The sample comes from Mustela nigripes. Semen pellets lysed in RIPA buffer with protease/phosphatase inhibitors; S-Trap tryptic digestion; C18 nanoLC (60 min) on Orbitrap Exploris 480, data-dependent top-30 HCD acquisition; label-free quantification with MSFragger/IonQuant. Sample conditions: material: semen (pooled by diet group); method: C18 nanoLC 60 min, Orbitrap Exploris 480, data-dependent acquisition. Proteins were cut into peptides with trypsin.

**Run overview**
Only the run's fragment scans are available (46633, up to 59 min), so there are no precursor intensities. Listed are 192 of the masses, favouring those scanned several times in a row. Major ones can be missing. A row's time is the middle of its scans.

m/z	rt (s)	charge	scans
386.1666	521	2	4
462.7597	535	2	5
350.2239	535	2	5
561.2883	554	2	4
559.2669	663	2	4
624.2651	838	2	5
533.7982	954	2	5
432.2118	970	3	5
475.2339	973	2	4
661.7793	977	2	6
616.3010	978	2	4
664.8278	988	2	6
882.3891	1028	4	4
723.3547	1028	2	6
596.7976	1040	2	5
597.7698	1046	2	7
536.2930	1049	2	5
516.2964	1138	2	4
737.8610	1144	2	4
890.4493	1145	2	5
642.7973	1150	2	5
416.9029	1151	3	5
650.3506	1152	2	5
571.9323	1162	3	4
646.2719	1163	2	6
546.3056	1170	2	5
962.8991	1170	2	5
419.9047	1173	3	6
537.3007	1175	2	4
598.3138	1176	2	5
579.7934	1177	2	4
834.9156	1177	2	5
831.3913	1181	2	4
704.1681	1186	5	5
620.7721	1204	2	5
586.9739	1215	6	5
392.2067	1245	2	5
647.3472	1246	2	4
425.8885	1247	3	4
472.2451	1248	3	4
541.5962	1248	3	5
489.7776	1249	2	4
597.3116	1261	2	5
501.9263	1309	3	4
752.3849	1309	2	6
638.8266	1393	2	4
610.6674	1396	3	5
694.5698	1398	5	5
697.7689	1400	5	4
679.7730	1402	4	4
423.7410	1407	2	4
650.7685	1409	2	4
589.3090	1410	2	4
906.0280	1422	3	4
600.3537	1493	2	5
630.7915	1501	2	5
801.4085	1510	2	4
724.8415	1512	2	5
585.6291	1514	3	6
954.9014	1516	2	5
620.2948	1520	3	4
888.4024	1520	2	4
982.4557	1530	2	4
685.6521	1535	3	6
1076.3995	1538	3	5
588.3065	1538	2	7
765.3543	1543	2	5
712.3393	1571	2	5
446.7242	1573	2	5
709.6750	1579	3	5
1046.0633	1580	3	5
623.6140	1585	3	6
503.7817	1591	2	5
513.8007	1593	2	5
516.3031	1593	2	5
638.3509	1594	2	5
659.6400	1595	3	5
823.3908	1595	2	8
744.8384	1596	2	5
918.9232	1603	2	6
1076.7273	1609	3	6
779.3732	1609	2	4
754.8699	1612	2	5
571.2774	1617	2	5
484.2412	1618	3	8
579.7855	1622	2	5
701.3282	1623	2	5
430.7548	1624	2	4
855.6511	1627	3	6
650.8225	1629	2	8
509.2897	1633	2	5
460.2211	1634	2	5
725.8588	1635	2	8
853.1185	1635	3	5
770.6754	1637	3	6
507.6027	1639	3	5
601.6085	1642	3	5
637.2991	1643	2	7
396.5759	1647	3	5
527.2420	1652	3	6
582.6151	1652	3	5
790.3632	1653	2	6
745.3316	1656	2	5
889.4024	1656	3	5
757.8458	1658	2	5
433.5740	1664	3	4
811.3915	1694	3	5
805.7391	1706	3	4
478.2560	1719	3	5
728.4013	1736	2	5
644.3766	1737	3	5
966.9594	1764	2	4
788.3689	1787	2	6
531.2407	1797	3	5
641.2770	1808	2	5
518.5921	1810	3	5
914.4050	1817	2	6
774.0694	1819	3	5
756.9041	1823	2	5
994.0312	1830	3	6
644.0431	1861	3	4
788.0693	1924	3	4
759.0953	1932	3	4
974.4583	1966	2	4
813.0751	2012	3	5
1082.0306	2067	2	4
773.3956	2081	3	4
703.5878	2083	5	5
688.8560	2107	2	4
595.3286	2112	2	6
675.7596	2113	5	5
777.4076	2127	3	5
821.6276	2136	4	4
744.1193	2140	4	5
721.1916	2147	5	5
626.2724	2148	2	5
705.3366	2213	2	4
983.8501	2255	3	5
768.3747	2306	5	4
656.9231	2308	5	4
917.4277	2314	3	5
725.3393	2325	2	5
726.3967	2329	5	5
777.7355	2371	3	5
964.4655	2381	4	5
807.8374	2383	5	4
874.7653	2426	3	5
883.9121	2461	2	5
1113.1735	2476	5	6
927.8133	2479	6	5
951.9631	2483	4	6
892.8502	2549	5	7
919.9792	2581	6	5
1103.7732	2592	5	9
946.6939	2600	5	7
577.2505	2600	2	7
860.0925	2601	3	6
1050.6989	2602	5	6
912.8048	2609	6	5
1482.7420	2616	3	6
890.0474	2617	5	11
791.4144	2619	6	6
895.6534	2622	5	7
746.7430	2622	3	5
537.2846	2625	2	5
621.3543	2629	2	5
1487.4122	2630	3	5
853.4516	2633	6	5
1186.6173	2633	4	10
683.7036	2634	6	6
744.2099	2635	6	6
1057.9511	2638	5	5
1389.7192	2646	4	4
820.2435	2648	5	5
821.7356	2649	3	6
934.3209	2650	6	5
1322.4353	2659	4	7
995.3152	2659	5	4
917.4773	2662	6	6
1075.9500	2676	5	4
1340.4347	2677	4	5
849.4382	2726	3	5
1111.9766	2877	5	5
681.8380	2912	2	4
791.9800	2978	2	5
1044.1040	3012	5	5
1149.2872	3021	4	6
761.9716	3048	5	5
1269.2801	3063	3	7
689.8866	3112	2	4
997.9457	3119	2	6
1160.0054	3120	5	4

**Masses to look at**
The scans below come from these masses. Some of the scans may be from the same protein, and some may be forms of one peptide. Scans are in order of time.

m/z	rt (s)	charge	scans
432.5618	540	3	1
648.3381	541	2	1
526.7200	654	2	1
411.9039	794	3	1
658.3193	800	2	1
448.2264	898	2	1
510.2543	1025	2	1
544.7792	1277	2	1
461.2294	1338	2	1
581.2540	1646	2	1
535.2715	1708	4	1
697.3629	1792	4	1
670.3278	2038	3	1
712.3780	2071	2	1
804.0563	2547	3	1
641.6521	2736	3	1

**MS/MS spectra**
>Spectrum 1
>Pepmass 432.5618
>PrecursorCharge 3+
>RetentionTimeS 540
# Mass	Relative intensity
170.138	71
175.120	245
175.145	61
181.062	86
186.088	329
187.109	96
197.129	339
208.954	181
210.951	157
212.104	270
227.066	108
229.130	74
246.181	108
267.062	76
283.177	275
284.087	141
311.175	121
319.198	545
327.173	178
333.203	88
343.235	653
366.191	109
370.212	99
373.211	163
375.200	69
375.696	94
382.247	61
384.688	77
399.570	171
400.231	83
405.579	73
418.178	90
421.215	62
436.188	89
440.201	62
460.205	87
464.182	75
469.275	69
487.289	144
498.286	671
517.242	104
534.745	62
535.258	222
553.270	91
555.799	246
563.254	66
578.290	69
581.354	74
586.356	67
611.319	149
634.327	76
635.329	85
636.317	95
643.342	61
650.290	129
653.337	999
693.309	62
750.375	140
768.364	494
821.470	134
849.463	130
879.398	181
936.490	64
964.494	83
Interpretation: GQDPVRGQDPVK
Match confidence: 99%
Explained peaks: b2 at 186.088; y2 at 246.181; b3-NH3 at 284.087; b6^2+ at 327.173; y3 at 343.235; y9^2+ at 498.286; b10-NH3^2+ at 517.242; y10^2+ at 555.799; y11-NH3^2+ at 611.319; b6-H2O at 635.329; b6-NH3 at 636.317; y6 at 643.342; b6 at 653.337

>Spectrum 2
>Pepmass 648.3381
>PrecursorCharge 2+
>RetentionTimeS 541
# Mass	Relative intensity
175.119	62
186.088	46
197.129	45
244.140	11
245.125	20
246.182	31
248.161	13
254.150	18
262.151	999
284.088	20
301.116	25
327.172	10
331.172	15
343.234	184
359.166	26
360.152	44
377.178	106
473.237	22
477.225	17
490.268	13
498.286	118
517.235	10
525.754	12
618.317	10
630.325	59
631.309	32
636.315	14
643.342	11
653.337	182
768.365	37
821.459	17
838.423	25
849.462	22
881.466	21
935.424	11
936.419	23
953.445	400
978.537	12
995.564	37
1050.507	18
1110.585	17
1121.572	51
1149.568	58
The same neutral mass as scan 1, at another charge and at about the same time. Recurring here: that scan's b2, b6, b6^2+, y2, y3, y6 and y9^2+.
Interpretation: GQDPVRGQDPVK
Match confidence: 99%
Explained peaks: b2 at 186.088; int PV at 197.129; y2 at 246.182; b3-NH3 at 284.088; b3 at 301.116; b6^2+ at 327.172; y3 at 343.234; b9^2+ at 477.225; y9^2+ at 498.286; b10-NH3^2+ at 517.235; b10^2+ at 525.754; b6-NH3 at 636.315; y6 at 643.342; b6 at 653.337; b8 at 838.423; b9-H2O at 935.424; b9-NH3 at 936.419; b9 at 953.445; y9-NH3 at 978.537; y9 at 995.564; b10 at 1050.507; y10 at 1110.585; a11 at 1121.572; b11 at 1149.568

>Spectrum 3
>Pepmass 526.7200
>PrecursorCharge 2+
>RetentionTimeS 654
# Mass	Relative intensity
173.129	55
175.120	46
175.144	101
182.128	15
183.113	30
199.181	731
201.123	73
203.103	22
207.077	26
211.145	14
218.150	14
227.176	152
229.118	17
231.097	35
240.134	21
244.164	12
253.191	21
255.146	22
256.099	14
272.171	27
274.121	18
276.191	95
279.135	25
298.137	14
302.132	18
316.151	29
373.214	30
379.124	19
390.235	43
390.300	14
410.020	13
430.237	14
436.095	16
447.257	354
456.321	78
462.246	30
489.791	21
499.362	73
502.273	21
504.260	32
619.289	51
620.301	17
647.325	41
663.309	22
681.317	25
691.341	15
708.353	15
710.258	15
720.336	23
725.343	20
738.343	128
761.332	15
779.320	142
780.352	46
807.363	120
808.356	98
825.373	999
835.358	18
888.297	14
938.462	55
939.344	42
Interpretation: LC[Carbamidomethyl]C[Carbamidomethyl]DMTPR
Match confidence: 90%
Explained peaks: y1 at 175.120; y2-NH3 at 255.146; y2 at 272.171; b2 at 274.121; y3 at 373.214; y4 at 504.260; y5 at 619.289; y6 at 779.320; y7 at 939.344

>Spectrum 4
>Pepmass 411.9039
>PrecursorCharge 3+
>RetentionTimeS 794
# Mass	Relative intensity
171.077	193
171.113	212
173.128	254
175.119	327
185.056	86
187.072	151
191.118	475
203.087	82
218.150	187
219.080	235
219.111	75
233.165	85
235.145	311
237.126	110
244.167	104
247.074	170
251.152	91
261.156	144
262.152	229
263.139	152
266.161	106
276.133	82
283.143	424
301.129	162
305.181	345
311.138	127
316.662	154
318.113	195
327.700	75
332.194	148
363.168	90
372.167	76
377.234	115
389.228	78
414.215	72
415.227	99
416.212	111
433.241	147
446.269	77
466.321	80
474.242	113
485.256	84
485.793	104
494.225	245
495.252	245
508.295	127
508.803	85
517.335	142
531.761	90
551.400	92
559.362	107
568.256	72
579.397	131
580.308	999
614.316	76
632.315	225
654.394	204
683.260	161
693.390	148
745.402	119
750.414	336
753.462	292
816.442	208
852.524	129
Interpretation: AFYVVHKLEK
Match confidence: 99%
Explained peaks: a2 at 191.118; b2 at 219.111; y5^2+ at 327.700; y6^2+ at 377.234; y8^2+ at 508.295; y4 at 517.335; b5 at 580.308; y5 at 654.394; y6 at 753.462; y7 at 852.524
Probable second peptide in the scan: VADMALHYANK (3+, m/z 411.54): b2 at 171.113; y2 at 261.156; y3 at 332.194; y4 at 495.252; y5 at 632.315; y6 at 745.402

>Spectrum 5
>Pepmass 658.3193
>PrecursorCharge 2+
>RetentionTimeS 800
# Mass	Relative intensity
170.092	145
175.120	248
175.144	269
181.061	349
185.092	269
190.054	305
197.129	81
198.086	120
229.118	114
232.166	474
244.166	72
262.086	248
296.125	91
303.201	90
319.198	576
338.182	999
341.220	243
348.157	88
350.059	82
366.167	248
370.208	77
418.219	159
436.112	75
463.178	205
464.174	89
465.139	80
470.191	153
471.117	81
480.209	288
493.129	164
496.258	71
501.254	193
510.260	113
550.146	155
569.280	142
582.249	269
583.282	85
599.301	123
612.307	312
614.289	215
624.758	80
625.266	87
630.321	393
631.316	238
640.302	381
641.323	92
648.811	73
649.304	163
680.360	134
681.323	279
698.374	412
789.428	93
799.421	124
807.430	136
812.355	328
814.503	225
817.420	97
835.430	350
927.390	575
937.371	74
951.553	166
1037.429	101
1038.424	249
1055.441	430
Interpretation: no confident match
Seems to contain ions of: NM[Oxidation]QDMVEDYR (2+, m/z 658.77): y1 at 175.120; b2 at 262.086; y2 at 338.182; y4 at 582.249; y5 at 681.323; y6 at 812.355; y7 at 927.390; y8 at 1055.441

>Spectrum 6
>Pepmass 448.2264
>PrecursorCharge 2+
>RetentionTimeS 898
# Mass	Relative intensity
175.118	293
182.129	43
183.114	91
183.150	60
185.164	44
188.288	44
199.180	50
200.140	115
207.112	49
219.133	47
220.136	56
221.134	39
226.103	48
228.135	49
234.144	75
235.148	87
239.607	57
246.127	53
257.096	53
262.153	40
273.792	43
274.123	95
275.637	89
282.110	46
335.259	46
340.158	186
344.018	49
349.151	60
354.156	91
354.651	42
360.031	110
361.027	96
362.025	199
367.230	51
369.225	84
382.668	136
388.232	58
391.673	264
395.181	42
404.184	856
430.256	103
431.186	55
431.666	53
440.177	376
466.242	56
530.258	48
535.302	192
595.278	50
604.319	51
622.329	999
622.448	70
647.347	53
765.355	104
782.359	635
Interpretation: LC[Carbamidomethyl]SFNVR
Match confidence: 98%
Explained peaks: y1 at 175.118; a2 at 246.127; b2 at 274.123; int SFN at 349.151; y3 at 388.232; y4 at 535.302; y5-H2O at 604.319; y5 at 622.329; y6 at 782.359

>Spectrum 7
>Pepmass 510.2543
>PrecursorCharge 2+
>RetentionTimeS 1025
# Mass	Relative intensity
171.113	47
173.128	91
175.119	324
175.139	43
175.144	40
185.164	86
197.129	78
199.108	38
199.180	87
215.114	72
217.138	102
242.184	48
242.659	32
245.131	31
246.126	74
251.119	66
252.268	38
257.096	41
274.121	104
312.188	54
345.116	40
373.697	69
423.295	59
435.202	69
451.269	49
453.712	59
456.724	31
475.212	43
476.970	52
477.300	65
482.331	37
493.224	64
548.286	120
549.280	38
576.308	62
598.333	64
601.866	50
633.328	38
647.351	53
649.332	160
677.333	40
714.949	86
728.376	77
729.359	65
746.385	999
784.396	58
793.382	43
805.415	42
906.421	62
Interpretation: IC[Carbamidomethyl]PTLMER
Match confidence: 99%
Explained peaks: int PT-CO at 171.113; y1 at 175.119; int PT at 199.108; int LM-CO at 217.138; int LM at 245.131; a2 at 246.126; b2 at 274.121; y6^2+ at 373.697; y3 at 435.202; y7^2+ at 453.712; y4 at 548.286; y5 at 649.332; y6-H2O at 728.376; y6-NH3 at 729.359; y6 at 746.385; y7 at 906.421

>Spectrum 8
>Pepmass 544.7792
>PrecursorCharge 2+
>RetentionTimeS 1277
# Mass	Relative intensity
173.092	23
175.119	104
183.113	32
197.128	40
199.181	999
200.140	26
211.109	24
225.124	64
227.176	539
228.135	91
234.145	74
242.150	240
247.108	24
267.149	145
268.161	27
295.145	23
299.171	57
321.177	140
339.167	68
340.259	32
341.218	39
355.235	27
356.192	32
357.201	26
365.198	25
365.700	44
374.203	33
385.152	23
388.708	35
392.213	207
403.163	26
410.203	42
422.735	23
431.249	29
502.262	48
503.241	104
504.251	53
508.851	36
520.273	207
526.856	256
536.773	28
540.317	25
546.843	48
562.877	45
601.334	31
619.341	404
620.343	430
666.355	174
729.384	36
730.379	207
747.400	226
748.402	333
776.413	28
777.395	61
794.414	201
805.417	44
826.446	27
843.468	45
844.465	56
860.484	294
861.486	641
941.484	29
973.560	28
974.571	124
Interpretation: FFQYQVTR
Match confidence: 90%
Explained peaks: y1 at 175.119; a2 at 267.149; b2 at 295.145; y6-H2O^2+ at 388.708; y5 at 666.355; y6-NH3 at 777.395; y6 at 794.414; y7 at 941.484
Probable second peptide in the scan: LLLQVQASSK (2+, m/z 543.83): b2 at 227.176; y2 at 234.145; y3 at 321.177; b3 at 340.259; y4 at 392.213; y5 at 520.273; y6 at 619.341; y7 at 747.400; y8 at 860.484; y9 at 973.560

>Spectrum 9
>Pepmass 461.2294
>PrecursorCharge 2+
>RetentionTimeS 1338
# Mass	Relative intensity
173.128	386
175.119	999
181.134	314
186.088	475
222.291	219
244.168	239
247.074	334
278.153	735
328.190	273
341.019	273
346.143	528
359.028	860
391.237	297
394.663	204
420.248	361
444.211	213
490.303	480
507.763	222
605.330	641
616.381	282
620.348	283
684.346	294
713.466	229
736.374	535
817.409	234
Interpretation: NAMDVIMK
Match confidence: 95%
Explained peaks: b2 at 186.088; y2 at 278.153; int MDV at 346.143; y3 at 391.237; y4 at 490.303; y5 at 605.330; y6 at 736.374

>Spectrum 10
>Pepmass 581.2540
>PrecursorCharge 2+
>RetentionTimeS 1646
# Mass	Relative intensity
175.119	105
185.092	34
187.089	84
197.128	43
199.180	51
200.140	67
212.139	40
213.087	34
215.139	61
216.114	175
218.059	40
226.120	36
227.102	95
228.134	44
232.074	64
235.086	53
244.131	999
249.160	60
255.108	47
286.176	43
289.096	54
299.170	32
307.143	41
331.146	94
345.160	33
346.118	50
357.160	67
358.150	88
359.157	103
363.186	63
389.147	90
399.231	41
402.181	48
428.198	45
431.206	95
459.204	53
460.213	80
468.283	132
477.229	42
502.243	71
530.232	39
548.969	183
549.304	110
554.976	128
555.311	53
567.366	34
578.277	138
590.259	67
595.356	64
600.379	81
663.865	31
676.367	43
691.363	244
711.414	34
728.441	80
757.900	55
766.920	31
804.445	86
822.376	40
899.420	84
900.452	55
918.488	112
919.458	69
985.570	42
Interpretation: GAC[Carbamidomethyl]GLAC[Carbamidomethyl]LDPQ
Match confidence: 90%
Explained peaks: y2-H2O at 226.120; y2-NH3 at 227.102; y2 at 244.131; b3 at 289.096; int C[Carbamidomethyl]GL at 331.146; int LAC[Carbamidomethyl] at 345.160; b4 at 346.118; y3 at 359.157; int C[Carbamidomethyl]LD at 389.147; int AC[Carbamidomethyl]GL at 402.181; a5 at 431.206; b5 at 459.204; a6 at 502.243; b6 at 530.232

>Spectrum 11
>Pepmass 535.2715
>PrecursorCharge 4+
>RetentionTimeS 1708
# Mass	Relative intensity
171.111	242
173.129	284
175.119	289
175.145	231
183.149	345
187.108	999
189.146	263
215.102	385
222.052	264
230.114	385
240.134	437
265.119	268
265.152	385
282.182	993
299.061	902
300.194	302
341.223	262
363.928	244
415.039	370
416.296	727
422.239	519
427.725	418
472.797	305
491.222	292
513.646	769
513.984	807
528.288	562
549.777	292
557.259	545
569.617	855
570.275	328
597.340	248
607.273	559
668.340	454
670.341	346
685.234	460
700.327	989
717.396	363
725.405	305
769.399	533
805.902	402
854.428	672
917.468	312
Interpretation: SVLMPPISVDEDHDADLRK picked at isotope +1
Match confidence: 99%
Explained peaks: b2 at 187.108; b3-H2O at 282.182; b3 at 300.194; y3 at 416.296; y7^2+ at 427.725; b5 at 528.288; y15^3+ at 569.617; y10^2+ at 607.273; y12^2+ at 700.327; y6 at 717.396

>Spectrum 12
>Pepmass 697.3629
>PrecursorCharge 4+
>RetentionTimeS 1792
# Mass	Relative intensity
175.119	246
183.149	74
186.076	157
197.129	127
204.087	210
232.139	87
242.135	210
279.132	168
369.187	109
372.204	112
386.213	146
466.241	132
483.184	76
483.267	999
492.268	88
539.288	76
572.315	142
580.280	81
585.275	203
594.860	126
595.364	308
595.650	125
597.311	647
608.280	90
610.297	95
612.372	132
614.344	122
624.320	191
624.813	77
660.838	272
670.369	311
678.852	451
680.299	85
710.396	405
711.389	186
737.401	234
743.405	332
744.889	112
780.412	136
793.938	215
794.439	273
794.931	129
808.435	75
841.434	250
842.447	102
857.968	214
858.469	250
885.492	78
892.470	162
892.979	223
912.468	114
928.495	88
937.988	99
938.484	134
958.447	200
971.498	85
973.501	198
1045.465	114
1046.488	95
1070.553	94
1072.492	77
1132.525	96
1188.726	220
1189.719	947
Interpretation: VPVSTKPGSC[Carbamidomethyl]PHILIQC[Carbamidomethyl]AMLNPPNR
Match confidence: 99%
Explained peaks: y1 at 175.119; b2 at 197.129; y4^2+ at 242.135; y3-NH3 at 369.187; y3 at 386.213; y4-NH3 at 466.241; y4 at 483.267; b16^3+ at 572.315; y5-NH3 at 580.280; y5 at 597.311; b6 at 612.372; b12^2+ at 624.320; y6 at 710.396; b14^2+ at 737.401; b15^2+ at 793.938; b15^2+ isotope at 794.439; y7 at 841.434; b16^2+ at 857.968; b16^2+ isotope at 858.469; y8 at 912.468; b17^2+ at 937.988; b17^2+ isotope at 938.484; b18^2+ at 973.501; y9 at 1072.492

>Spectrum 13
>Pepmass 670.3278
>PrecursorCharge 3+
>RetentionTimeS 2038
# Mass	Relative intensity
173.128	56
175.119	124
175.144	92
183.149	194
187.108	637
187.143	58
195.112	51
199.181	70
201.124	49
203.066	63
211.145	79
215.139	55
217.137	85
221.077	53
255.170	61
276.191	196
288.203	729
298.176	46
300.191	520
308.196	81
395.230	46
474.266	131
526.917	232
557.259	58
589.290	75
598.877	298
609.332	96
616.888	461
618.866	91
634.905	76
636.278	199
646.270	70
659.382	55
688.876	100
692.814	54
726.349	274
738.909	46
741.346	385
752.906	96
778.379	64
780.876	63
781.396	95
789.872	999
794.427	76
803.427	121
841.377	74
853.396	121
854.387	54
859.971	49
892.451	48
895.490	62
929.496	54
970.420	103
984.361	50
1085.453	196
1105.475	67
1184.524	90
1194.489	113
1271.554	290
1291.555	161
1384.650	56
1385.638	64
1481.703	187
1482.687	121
Interpretation: SVLMPPISVDEDHDADLR
Match confidence: 99%
Explained peaks: int IS-CO at 173.128; y1 at 175.119; int PI-CO at 183.149; b2 at 187.108; int PP at 195.112; int IS at 201.124; int PI at 211.145; y2 at 288.203; int PIS at 298.176; b3 at 300.191; int PPI at 308.196; int PPIS at 395.230; y4 at 474.266; y5 at 589.290; y11^2+ at 636.278; y12^2+ at 692.814; y6 at 726.349; y13^2+ at 741.346; y14^2+ at 789.872; y7 at 841.377; y8 at 970.420; y9 at 1085.453; y10 at 1184.524; y11 at 1271.554

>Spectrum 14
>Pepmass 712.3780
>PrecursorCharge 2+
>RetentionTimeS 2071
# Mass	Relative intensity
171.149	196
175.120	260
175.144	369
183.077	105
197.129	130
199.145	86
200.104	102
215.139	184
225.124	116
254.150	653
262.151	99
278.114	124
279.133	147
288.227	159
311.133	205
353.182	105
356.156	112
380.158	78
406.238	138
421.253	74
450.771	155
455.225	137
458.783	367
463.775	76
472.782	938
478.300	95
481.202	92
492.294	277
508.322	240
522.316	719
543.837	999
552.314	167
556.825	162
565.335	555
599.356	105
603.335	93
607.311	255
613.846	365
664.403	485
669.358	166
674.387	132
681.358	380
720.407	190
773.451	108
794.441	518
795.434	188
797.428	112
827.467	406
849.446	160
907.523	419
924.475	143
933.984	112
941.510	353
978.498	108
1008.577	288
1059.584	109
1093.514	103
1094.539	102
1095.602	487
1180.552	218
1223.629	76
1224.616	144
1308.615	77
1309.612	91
Interpretation: EAQSTLIETLYR
Match confidence: 99%
Explained peaks: y1 at 175.120; b2-H2O at 183.077; b3-H2O at 311.133; y4 at 552.314; y10-H2O^2+ at 603.335; y5 at 681.358; y6 at 794.441; y7 at 907.523; y8 at 1008.577; y9 at 1095.602

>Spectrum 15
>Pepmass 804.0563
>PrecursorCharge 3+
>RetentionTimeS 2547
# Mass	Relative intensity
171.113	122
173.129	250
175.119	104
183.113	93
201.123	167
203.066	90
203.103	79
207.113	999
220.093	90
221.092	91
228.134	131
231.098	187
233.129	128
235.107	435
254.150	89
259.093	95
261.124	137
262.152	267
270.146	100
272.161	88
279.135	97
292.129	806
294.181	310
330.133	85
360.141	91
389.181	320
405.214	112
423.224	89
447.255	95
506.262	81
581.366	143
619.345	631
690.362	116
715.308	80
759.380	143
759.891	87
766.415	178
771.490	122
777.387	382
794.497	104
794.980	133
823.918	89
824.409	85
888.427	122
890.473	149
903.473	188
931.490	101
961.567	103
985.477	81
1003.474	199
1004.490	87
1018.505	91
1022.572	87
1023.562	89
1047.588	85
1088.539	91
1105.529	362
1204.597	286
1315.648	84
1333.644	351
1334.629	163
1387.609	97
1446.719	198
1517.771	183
Interpretation: AYGLTEEEALEVSDHFPVEFK
Match confidence: 99%
Explained peaks: int GL at 171.113; int SD at 203.066; int TE-CO at 203.103; a2 at 207.113; int YG at 221.092; int TE at 231.098; b2 at 235.107; int GLT-H2O at 254.150; int EE at 259.093; int GLT at 272.161; b3 at 292.129; y2 at 294.181; int EEA at 330.133; int TEE at 360.141; b4 at 405.214; y3 at 423.224; b5 at 506.262; y5 at 619.345; y13^2+ at 759.380; y6 at 766.415; y14^2+ at 823.918; y15^2+ at 888.427; y7 at 903.473; b18-H2O^2+ at 985.477; y17^2+ at 1003.474; y8 at 1018.505; y19^2+ at 1088.539; y9 at 1105.529; y10 at 1204.597; y11-H2O at 1315.648; y11 at 1333.644; y12 at 1446.719; y13 at 1517.771

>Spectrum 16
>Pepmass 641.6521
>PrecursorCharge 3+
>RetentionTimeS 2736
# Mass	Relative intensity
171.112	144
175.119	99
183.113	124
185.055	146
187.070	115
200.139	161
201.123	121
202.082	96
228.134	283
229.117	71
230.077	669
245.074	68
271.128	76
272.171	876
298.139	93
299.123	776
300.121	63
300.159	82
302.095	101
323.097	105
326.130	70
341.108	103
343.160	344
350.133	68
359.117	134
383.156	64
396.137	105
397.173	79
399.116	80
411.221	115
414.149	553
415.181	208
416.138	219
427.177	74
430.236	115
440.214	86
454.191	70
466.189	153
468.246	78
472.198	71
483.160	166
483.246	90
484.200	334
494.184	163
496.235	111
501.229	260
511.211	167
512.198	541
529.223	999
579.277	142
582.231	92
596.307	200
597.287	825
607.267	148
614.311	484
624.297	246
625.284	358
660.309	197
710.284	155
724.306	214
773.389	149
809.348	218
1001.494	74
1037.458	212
Interpretation: HEWEQVIDILWSDPR
Match confidence: 99%
Explained peaks: y1 at 175.119; y2 at 272.171; b4 at 582.231; y5 at 660.309; b5 at 710.284; y6 at 773.389; b6 at 809.348; y8 at 1001.494; b8 at 1037.458

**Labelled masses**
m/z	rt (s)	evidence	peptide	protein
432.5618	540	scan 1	GQDPVRGQDPVK	PI3
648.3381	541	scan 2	GQDPVRGQDPVK	PI3
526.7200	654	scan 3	LC[Carbamidomethyl]C[Carbamidomethyl]DMTPR	PPEF1
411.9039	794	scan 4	AFYVVHKLEK	PPEF1
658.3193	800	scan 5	no label	-
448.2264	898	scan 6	LC[Carbamidomethyl]SFNVR	DNASE1L3
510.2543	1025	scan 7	IC[Carbamidomethyl]PTLMER	DNASE1L3
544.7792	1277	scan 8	FFQYQVTR	PPEF1
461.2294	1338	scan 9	NAMDVIMK	DNASE1L3
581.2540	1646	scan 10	GAC[Carbamidomethyl]GLAC[Carbamidomethyl]LDPQ	PI3
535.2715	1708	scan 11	SVLMPPISVDEDHDADLRK picked at isotope +1	PPEF1
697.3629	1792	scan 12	VPVSTKPGSC[Carbamidomethyl]PHILIQC[Carbamidomethyl]AMLNPPNR	PI3
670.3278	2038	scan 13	SVLMPPISVDEDHDADLR	PPEF1
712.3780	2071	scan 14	EAQSTLIETLYR	PPEF1
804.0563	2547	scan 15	AYGLTEEEALEVSDHFPVEFK	DNASE1L3
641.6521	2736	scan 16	HEWEQVIDILWSDPR	PPEF1

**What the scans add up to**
- Scans 1, 2, 10 and 12: 3 peptides of Elafin (PI3, M3Z1R6, Mustela putorius). These scans cover residues 39-50, 53-77 and 93-103 of its 103 residues.
- Scans 3, 4, 8, 11, 13, 14 and 16: 7 peptides of Serine/threonine-protein phosphatase with EF-hands (PPEF1, M3XV16, Mustela putorius). These scans cover residues 317-335, 360-374, 449-464, 564-575 and 643-652 of its 661 residues.
- Scans 6, 7, 9 and 15: 4 peptides of Deoxyribonuclease (DNASE1L3, M3YZL2, Mustela putorius). These scans cover residues 23-29, 40-47, 67-74 and 260-280 of its 304 residues.